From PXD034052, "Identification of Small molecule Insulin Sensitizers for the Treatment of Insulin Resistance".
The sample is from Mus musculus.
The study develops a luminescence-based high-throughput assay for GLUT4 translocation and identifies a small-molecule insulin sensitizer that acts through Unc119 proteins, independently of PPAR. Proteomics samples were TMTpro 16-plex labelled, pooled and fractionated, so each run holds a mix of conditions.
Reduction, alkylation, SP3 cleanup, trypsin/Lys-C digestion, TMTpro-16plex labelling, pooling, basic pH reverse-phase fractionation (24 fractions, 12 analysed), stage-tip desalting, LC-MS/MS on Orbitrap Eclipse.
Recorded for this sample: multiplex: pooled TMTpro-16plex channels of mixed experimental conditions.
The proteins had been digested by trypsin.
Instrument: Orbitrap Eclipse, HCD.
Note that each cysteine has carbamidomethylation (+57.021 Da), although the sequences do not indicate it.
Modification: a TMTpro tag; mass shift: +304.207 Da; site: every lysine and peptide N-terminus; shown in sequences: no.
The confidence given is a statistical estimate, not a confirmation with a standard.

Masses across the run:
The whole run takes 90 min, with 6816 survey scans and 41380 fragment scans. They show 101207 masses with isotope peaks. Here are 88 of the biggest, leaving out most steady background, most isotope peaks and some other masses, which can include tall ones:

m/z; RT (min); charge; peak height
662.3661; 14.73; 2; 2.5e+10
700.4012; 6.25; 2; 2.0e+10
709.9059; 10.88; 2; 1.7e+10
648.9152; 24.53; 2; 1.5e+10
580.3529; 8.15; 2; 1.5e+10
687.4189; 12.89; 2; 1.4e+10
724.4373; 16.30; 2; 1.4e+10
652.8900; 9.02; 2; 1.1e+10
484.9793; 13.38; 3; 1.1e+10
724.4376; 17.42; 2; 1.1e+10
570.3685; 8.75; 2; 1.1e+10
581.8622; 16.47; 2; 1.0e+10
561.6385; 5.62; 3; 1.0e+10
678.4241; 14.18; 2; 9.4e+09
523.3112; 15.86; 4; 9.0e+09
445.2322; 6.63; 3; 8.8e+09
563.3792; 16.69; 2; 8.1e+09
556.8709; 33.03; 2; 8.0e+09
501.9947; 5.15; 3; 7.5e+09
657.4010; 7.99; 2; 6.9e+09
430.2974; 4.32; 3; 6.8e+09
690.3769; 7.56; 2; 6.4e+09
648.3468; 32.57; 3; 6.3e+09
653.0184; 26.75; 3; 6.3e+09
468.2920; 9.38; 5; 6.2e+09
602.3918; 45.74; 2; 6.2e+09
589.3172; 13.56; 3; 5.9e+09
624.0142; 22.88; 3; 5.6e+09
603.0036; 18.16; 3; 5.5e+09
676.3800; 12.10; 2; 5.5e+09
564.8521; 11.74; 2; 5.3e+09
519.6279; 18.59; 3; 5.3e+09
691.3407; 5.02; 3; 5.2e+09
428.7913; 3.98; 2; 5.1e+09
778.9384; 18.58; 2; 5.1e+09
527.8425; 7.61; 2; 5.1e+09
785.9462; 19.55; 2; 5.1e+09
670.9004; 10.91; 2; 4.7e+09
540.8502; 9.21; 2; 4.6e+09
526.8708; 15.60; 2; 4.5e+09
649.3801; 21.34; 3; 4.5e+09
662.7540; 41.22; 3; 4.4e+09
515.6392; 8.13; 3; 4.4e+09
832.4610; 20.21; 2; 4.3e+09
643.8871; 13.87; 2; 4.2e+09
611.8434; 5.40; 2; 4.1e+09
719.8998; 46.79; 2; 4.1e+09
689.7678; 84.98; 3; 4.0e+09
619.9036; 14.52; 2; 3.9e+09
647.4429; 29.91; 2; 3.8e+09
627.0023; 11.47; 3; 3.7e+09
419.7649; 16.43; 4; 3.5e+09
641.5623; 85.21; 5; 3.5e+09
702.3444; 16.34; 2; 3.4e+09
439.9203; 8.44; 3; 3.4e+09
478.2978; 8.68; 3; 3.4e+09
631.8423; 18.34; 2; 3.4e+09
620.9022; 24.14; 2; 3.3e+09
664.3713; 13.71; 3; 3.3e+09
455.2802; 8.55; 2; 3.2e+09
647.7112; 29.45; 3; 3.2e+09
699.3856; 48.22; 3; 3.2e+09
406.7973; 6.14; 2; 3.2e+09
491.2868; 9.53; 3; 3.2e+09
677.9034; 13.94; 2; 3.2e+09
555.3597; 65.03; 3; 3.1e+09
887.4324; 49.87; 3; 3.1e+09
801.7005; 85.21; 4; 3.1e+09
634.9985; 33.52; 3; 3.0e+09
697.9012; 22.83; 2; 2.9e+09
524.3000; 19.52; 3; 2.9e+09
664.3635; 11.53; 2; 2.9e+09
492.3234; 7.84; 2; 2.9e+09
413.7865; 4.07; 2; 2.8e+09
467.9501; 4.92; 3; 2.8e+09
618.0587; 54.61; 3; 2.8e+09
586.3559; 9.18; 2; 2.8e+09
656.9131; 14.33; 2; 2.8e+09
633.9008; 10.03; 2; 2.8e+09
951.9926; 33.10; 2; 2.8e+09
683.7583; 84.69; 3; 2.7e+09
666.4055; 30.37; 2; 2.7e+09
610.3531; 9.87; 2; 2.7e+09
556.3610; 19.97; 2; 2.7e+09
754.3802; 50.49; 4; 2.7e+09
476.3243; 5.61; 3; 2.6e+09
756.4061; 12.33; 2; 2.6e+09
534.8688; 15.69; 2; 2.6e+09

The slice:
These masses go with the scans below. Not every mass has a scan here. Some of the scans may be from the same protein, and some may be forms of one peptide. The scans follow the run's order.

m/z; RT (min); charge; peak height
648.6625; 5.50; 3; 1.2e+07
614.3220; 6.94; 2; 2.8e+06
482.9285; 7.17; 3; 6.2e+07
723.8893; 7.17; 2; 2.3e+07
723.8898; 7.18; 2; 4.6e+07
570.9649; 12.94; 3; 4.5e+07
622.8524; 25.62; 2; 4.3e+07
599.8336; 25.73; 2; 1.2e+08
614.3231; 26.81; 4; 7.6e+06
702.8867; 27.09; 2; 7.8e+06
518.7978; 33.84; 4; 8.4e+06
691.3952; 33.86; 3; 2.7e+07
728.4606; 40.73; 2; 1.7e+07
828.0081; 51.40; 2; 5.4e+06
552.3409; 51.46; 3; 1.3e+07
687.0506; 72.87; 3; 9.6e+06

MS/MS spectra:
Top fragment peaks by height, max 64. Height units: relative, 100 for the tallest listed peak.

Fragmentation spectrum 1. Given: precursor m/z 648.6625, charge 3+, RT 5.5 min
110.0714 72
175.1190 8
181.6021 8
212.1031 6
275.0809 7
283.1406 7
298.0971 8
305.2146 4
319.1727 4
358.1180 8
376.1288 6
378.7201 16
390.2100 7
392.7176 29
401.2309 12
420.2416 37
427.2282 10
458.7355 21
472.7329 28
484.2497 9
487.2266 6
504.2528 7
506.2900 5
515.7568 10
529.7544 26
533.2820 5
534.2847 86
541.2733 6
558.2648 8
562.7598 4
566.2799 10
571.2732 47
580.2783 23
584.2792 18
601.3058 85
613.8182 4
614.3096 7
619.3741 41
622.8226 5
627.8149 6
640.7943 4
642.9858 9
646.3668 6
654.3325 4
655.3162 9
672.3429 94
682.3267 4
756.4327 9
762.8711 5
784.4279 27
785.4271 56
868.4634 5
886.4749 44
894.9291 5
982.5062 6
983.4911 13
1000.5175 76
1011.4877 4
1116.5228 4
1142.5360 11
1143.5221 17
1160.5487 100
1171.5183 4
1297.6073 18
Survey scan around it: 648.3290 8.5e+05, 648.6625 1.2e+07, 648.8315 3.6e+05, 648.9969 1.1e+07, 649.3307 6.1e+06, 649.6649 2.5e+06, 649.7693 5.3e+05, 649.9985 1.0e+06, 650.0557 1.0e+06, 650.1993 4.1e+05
Marked peaks:
y(1) 175.1190
y(3) 319.1727
y(4) 390.2100
y(5) 504.2528
y(6) 601.3058
y(7) 672.3429
y(8) 785.4271
y(9) 886.4749
y(10) 1000.5175
y(11) 1160.5487
y(12) 1297.6073
y(14)++ 762.8711
b(1) 420.2416
b(2) 534.2847
b(4) 784.4279
b(4)++ 392.7176
b(5)++ 472.7329
b(6)++ 529.7544
b(7)++ 580.2783
y(5)-NH3 487.2266
y(6)-NH3 584.2792
y(7)-H2O 654.3325
y(7)-NH3 655.3162
y(9)-H2O 868.4634
y(10)-H2O 982.5062
y(10)-NH3 983.4911
y(11)-NH3 1143.5221
y(12)-NH3++ 640.7943
b(7)-H2O++ 571.2732
b(8)-H2O++ 627.8149
a(2) 506.2900
a(3) 619.3741
a(4) 756.4327
precursor-NH3+++ 642.9858
int PN 212.1031
int CN 275.0809
int APN 283.1406
int HC 298.0971
int CNT-H2O 358.1180
int CNT 376.1288
immonium H 110.0714
intact tag 305.2146
Top hit: N(deam)NIHCNTIAPNAGSR - 0.99
Source protein: Peroxisomal multifunctional enzyme type 2 (Hsd17b4, P51660)

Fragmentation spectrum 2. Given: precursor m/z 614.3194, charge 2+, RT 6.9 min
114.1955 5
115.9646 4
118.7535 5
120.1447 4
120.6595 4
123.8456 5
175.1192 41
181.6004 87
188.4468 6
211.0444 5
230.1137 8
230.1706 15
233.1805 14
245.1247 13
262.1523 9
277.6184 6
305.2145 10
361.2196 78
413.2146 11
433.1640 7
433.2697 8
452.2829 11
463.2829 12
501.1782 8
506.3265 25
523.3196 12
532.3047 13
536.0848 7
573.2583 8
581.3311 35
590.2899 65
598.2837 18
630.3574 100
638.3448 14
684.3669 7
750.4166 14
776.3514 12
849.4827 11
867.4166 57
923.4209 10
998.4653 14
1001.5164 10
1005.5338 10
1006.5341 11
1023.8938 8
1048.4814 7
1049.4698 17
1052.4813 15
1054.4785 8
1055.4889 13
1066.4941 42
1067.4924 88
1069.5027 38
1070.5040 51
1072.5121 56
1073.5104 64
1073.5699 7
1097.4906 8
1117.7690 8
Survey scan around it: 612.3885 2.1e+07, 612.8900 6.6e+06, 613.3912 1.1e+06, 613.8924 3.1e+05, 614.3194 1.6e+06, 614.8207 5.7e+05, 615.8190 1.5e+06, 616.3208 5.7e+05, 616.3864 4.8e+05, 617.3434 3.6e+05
Marked peaks:
y(1) 175.1192
y(2) 262.1523
y(3) 361.2196
y(5) 590.2899
y(7) 776.3514
b(1) 452.2829
b(2) 523.3196
b(3) 638.3448
b(5) 867.4166
y(2)-NH3 245.1247
y(4)-NH3++ 230.1137
y(5)-NH3 573.2583
intact tag 305.2145
Top hit: FADNDVSR - 0.99
Source protein: Peroxisomal multifunctional enzyme type 2 (Hsd17b4, P51660)

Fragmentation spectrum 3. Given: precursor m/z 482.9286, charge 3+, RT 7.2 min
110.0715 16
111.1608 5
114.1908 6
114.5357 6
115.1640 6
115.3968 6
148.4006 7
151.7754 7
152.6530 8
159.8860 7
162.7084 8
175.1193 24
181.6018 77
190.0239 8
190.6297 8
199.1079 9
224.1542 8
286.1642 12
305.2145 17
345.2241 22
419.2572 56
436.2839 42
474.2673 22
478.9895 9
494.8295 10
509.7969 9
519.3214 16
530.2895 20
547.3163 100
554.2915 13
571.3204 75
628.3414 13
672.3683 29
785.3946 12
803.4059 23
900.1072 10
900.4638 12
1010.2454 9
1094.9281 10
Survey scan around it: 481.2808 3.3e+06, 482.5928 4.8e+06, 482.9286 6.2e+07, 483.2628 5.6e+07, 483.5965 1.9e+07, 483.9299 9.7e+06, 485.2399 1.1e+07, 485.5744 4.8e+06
Marked peaks:
y(1) 175.1193
y(3) 345.2241
y(4) 474.2673
y(5) 571.3204
y(5)++ 286.1642
y(6) 672.3683
y(7) 803.4059
y(8) 900.4638
b(1) 419.2572
b(2) 547.3163
y(5)-NH3 554.2915
y(7)-H2O 785.3946
b(2)-NH3 530.2895
a(2) 519.3214
int TP 199.1079
intact tag 305.2145
Top hit: NQPMTPEAVR - 0.99
Source protein: Peroxisomal multifunctional enzyme type 2 (Hsd17b4, P51660)

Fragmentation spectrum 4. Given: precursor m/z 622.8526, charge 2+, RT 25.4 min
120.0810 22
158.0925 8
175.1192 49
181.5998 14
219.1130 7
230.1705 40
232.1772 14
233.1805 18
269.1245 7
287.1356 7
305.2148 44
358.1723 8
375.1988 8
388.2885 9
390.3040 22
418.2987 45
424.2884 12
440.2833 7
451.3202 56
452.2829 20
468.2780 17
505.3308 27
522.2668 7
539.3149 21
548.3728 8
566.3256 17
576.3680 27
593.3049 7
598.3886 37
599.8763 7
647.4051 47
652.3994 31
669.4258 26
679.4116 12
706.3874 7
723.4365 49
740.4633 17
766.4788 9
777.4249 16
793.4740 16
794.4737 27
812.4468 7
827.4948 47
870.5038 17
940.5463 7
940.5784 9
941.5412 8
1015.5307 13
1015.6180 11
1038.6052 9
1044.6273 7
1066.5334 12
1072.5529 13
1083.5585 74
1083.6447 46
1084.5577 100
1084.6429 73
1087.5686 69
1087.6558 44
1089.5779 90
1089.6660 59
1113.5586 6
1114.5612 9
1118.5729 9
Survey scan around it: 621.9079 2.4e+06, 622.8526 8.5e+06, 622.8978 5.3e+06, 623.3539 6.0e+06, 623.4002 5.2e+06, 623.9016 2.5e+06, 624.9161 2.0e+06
Marked peaks:
y(1) 175.1192
y(3) 375.1988
y(4) 522.2668
y(5) 593.3049
y(6) 706.3874
y(7) 777.4249
b(1) 468.2780
b(2) 539.3149
b(3) 652.3994
b(4) 723.4365
b(5) 870.5038
b(6) 941.5412
y(1)-NH3 158.0925
y(2)-NH3 287.1356
y(3)-NH3 358.1723
a(1) 440.2833
immonium F 120.0810
intact tag 305.2148
Top hit: YALAFAER - 0.99
Source protein: Peroxisomal multifunctional enzyme type 2 (Hsd17b4, P51660)

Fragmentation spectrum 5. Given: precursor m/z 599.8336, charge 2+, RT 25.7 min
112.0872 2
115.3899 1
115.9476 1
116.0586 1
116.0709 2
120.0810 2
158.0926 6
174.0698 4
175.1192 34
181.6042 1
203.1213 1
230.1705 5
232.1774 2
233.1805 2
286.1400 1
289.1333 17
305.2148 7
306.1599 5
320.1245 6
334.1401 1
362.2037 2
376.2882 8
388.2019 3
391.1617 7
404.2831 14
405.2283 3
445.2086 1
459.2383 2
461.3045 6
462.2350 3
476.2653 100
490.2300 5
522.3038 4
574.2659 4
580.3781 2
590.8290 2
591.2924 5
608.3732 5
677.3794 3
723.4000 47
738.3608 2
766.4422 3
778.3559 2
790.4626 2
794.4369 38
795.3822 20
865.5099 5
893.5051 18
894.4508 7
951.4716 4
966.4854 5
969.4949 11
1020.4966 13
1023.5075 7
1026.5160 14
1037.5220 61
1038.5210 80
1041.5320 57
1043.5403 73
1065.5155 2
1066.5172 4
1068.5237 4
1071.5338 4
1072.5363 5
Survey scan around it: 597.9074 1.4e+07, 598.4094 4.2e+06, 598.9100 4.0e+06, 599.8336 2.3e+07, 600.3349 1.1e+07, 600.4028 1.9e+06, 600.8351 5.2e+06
Marked peaks:
y(1) 175.1192
y(2) 306.1599
y(3) 405.2283
y(4) 476.2653
y(5) 591.2924
y(6) 738.3608
y(7) 795.3822
b(1) 404.2831
b(2) 461.3045
b(3) 608.3732
b(4) 723.4000
b(5) 794.4369
b(6) 893.5051
y(1)-NH3 158.0926
y(2)-NH3 289.1333
y(3)-NH3 388.2019
y(4)-NH3 459.2383
y(5)-NH3 574.2659
y(7)-NH3 778.3559
a(1) 376.2882
a(3) 580.3781
a(5) 766.4422
a(6) 865.5099
precursor-H2O++ 590.8290
int DAV 286.1400
int GFD 320.1245
int FDA 334.1401
int GFDA 391.1617
immonium R-NH3 112.0872
immonium F 120.0810
intact tag 305.2148
Top hit: VGFDAVMR - 0.99
Source protein: SEC24 homolog C, COPII coat complex component (Sec24c, G3X972)

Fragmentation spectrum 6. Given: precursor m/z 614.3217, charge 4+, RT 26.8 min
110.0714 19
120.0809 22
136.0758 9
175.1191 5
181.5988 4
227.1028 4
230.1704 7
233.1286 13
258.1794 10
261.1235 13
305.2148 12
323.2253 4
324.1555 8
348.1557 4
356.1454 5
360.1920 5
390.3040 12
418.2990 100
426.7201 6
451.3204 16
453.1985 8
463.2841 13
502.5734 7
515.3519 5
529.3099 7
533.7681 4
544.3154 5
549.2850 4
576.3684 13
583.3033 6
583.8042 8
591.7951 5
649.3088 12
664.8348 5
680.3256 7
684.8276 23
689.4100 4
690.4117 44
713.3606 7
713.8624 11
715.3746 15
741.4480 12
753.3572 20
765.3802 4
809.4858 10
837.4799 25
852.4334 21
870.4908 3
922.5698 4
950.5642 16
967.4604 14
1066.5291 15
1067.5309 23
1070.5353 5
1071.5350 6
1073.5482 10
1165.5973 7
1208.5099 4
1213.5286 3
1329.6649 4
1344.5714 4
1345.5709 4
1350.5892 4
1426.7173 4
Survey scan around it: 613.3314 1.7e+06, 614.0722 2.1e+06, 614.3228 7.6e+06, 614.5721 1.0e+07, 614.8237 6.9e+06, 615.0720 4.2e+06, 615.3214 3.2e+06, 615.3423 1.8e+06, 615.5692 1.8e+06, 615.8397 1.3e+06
Marked peaks:
y(1) 175.1191
y(5) 529.3099
y(7) 715.3746
y(8) 852.4334
y(8)++ 426.7201
y(9) 967.4604
y(10) 1066.5291
y(10)++ 533.7681
y(11) 1165.5973
y(11)++ 583.3033
y(12)++ 664.8348
y(13)++ 713.3606
b(1) 418.2990
b(2) 515.3519
b(4) 741.4480
b(5) 870.4908
a(1) 390.3040
int PPE 324.1555
int SPY 348.1557
int PEE 356.1454
int PYV 360.1920
int PPEE 453.1985
immonium H 110.0714
immonium Y 136.0758
intact tag 305.2148
y(11)++ iso1 583.8042
y(13)++ iso1 713.8624
y(10) iso1 1067.5309
Top hit: LPPEEASPYVVDHGESGPLR via the M+1 peak - 0.99
Source protein: SEC24 homolog C, COPII coat complex component (Sec24c, G3X972)

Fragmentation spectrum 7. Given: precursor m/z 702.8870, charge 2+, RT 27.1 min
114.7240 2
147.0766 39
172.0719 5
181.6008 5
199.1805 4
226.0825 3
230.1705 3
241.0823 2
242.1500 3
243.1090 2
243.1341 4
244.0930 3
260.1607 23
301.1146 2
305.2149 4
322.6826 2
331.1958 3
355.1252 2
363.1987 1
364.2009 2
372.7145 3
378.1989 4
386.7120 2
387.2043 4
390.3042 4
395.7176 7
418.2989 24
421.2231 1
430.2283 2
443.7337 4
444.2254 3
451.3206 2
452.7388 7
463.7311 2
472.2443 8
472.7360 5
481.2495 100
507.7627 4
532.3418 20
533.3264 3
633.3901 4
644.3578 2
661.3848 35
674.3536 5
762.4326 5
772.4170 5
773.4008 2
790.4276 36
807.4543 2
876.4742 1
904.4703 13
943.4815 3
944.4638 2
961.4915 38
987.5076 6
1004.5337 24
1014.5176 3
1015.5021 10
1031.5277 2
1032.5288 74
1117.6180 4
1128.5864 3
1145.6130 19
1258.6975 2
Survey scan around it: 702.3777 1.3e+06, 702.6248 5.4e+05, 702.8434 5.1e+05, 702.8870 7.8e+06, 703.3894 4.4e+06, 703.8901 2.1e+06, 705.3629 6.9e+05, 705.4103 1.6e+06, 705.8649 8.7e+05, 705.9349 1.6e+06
Marked peaks:
y(1) 147.0766
y(2) 260.1607
b(1) 418.2989
b(2) 532.3418
b(3) 661.3848
b(4) 790.4276
b(5) 904.4703
b(6) 961.4915
b(7) 1032.5288
b(8) 1145.6130
b(9) 1258.6975
y(2)-H2O 242.1500
y(2)-NH3 243.1341
b(3)-NH3 644.3578
b(4)-H2O 772.4170
b(4)-NH3 773.4008
b(6)-H2O 943.4815
b(6)-NH3 944.4638
b(7)-H2O 1014.5176
b(7)-NH3 1015.5021
b(8)-NH3 1128.5864
a(1) 390.3042
a(3) 633.3901
a(4) 762.4326
a(5) 876.4742
a(7) 1004.5337
a(8) 1117.6180
int NG 172.0719
int NE-H2O 226.0825
int NGA 243.1090
int NE 244.0930
int ENG 301.1146
intact tag 305.2149
Top hit: LNEENGALLQ - 0.99
Source protein: SEC24 homolog C, COPII coat complex component (Sec24c, G3X972)

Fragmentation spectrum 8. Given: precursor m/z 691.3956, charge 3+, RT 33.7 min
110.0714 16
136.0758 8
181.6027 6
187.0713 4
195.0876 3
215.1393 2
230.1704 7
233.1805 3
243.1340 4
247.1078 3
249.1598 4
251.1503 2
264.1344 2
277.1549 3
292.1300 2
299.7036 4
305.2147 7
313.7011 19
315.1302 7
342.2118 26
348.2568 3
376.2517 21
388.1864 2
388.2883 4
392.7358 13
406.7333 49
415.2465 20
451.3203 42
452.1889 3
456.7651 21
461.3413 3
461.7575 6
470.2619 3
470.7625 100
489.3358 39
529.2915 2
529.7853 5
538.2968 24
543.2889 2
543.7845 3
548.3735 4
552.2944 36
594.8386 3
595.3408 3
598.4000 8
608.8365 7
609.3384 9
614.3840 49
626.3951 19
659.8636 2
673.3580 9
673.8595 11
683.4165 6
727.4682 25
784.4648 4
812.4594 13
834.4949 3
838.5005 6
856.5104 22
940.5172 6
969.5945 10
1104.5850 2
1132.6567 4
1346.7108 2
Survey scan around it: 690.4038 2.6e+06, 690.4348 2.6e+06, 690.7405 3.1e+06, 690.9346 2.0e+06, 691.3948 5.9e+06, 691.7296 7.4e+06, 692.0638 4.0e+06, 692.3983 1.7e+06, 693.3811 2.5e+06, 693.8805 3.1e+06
Marked peaks:
y(1) 451.3203
y(2) 614.3840
y(3) 727.4682
y(4) 856.5104
y(5) 969.5945
y(6) 1132.6567
b(1) 376.2517
b(2) 489.3358
b(3) 626.3951
b(3)++ 313.7011
b(4) 683.4165
b(4)++ 342.2118
b(5) 812.4594
b(5)++ 406.7333
b(6) 940.5172
b(6)++ 470.7625
b(7)++ 552.2944
b(8)++ 608.8365
b(9)++ 673.3580
y(4)-H2O 838.5005
b(6)-H2O++ 461.7575
b(7)-H2O++ 543.2889
b(7)-NH3++ 543.7845
a(1) 348.2568
a(2) 461.3413
a(3) 598.4000
a(5) 784.4648
int GE 187.0713
int HG 195.0876
int LE-CO 215.1393
int LE 243.1340
int YL-CO 249.1598
int LH 251.1503
int QY-CO 264.1344
int YL 277.1549
int QY 292.1300
int GEQ 315.1302
int HGEQ 452.1889
immonium H 110.0714
immonium Y 136.0758
intact tag 305.2147
b(8)++ iso1 609.3384
b(9)++ iso1 673.8595
Top hit: ALHGEQYLELYK - 0.99
Source protein: Peroxisomal multifunctional enzyme type 2 (Hsd17b4, P51660)

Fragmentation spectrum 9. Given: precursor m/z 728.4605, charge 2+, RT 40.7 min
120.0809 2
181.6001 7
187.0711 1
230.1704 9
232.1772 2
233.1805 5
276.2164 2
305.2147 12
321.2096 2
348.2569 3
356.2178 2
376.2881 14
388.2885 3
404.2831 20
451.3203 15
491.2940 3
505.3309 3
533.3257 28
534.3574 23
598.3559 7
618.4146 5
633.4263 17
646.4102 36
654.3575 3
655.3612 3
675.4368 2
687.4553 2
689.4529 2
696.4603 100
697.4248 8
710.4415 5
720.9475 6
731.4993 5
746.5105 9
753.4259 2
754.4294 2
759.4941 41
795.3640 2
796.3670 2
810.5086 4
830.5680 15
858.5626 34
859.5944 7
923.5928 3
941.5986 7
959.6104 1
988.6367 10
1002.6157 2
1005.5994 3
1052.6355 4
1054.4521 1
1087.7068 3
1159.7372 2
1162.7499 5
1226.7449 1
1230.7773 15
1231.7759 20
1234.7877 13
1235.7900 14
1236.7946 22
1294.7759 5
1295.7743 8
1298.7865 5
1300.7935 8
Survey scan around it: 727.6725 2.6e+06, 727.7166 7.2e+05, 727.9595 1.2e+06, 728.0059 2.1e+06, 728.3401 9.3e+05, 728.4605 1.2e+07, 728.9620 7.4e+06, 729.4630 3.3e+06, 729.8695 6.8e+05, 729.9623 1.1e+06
Marked peaks:
y(1) 451.3203
y(2) 598.3559
y(3) 697.4248
y(4) 810.5086
y(5) 923.5928
y(6) 1052.6355
b(1) 404.2831
b(2) 533.3257
b(3) 646.4102
b(4) 759.4941
b(5) 858.5626
b(6) 1005.5994
y(2)-CH4SO 534.3574
y(3)-CH4SO 633.4263
y(4)-CH4SO 746.5105
y(5)-CH4SO 859.5944
y(6)-CH4SO 988.6367
b(6)-CH4SO 941.5986
a(1) 376.2881
a(2) 505.3309
a(3) 618.4146
a(4) 731.4993
a(5) 830.5680
precursor-CH4SO++ 696.4603
int ELL 356.2178
intact tag 305.2147
Top hit: VELLVM(ox)K - 0.99
Source protein: 26S proteasome non-ATPase regulatory subunit 13 (Psmd13, Q9WVJ2)

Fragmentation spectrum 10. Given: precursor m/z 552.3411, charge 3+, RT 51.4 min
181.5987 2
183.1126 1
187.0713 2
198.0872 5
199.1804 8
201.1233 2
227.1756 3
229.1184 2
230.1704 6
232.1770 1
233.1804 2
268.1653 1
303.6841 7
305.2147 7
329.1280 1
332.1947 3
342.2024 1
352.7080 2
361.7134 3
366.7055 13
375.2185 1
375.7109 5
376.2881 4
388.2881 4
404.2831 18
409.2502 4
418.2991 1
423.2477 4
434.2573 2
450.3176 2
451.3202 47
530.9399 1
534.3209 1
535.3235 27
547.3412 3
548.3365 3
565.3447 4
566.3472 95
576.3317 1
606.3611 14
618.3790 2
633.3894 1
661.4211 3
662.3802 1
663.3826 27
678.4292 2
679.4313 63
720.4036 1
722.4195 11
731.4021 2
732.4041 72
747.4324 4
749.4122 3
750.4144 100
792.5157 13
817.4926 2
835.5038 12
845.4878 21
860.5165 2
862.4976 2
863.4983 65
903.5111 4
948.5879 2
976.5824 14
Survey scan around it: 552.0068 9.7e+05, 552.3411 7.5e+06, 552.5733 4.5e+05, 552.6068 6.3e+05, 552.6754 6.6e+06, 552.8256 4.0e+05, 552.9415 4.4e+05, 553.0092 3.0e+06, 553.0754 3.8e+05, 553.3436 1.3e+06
Marked peaks:
y(1) 451.3202
y(2) 566.3472
y(3) 679.4313
y(4) 792.5157
b(1) 404.2831
b(2) 535.3235
b(3) 606.3611
b(4) 663.3826
b(5) 750.4144
b(6) 863.4983
b(7) 976.5824
y(2)-H2O 548.3365
y(3)-H2O 661.4211
b(5)-H2O 732.4041
b(6)-H2O 845.4878
a(1) 376.2881
a(5) 722.4195
a(6) 835.5038
a(7) 948.5879
int SL-H2O 183.1126
int LL-CO 199.1804
int SL 201.1233
int LL 227.1756
int LD 229.1184
int LLD 342.2024
intact tag 305.2147
Top hit: VMAGSLLLDK - 0.99
Source protein: Cytoplasmic FMR1-interacting protein 1 (Cyfip1, Q7TMB8)

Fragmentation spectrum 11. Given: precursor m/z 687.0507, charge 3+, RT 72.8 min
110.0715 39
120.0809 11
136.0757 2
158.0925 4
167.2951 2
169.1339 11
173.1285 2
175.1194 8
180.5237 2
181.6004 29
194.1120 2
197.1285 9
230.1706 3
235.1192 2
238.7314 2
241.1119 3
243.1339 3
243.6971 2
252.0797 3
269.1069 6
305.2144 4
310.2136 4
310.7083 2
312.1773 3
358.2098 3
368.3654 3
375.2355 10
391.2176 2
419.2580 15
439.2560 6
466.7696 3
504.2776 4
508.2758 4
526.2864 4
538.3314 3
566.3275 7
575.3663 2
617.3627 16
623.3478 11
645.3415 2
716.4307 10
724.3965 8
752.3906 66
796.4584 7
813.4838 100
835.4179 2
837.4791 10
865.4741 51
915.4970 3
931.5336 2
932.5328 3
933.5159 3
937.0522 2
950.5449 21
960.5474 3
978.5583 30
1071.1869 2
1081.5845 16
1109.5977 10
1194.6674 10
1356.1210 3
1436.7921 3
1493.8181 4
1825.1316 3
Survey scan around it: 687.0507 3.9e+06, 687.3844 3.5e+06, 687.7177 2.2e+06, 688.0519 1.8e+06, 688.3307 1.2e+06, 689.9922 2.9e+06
Marked peaks:
y(1) 175.1194
y(3) 375.2355
y(4) 504.2776
y(5) 617.3627
y(6) 716.4307
y(7) 813.4838
y(8) 950.5449
y(9) 1081.5845
y(10) 1194.6674
y(12) 1436.7921
y(13) 1493.8181
b(1) 419.2580
b(2) 566.3275
b(3) 623.3478
b(4) 752.3906
b(5) 865.4741
b(6) 978.5583
b(7) 1109.5977
y(1)-NH3 158.0925
y(3)-NH3 358.2098
y(7)-NH3 796.4584
y(8)-H2O 932.5328
y(8)-NH3 933.5159
y(8)-H2O++ 466.7696
b(6)-H2O 960.5474
a(2) 538.3314
a(4) 724.3965
a(5) 837.4791
int PV-CO 169.1339
int PV 197.1285
int HP 235.1192
int MH-CO 241.1119
int EL 243.1339
int MH 269.1069
int PVL 310.2136
int PVLE 439.2560
int PVLES 526.2864
immonium H 110.0715
immonium F 120.0809
intact tag 305.2144
Top hit: NFGELLMHPVLESLR - 0.99
Source protein: 26S proteasome non-ATPase regulatory subunit 13 (Psmd13, Q9WVJ2)

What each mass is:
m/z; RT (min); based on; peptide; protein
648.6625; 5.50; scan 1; N(deam)NIHCNTIAPNAGSR; Hsd17b4
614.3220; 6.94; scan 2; FADNDVSR; Hsd17b4
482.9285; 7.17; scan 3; NQPMTPEAVR; Hsd17b4
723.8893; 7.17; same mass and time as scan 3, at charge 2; NQPMTPEAVR; Hsd17b4
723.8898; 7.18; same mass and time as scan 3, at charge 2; NQPMTPEAVR; Hsd17b4
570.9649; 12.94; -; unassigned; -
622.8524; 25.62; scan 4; YALAFAER; Hsd17b4
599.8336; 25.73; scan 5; VGFDAVMR; Sec24c
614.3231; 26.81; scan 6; LPPEEASPYVVDHGESGPLR via the M+1 peak; Sec24c
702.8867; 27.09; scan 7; LNEENGALLQ; Sec24c
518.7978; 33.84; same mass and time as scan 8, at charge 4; ALHGEQYLELYK; Hsd17b4
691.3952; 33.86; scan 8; ALHGEQYLELYK; Hsd17b4
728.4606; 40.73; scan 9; VELLVM(ox)K; Psmd13
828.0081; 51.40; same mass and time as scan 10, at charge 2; VMAGSLLLDK; Cyfip1
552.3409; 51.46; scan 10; VMAGSLLLDK; Cyfip1
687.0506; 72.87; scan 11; NFGELLMHPVLESLR; Psmd13

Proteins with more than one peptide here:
- Scans 1, 2, 3, 4 and 8: 5 peptides of Peroxisomal multifunctional enzyme type 2 (Hsd17b4, P51660). These scans cover residues 25-32, 185-199, 261-270, 403-414 and 547-554 of its 735 residues.
- Scans 5, 6 and 7: 3 peptides of SEC24 homolog C, COPII coat complex component (Sec24c, G3X972). These scans cover residues 407-426, 749-756 and 801-810 of its 1096 residues.
- Scans 9 and 11: 2 peptides of 26S proteasome non-ATPase regulatory subunit 13 (Psmd13, Q9WVJ2). These scans cover residues 212-226 and 307-313 of its 376 residues.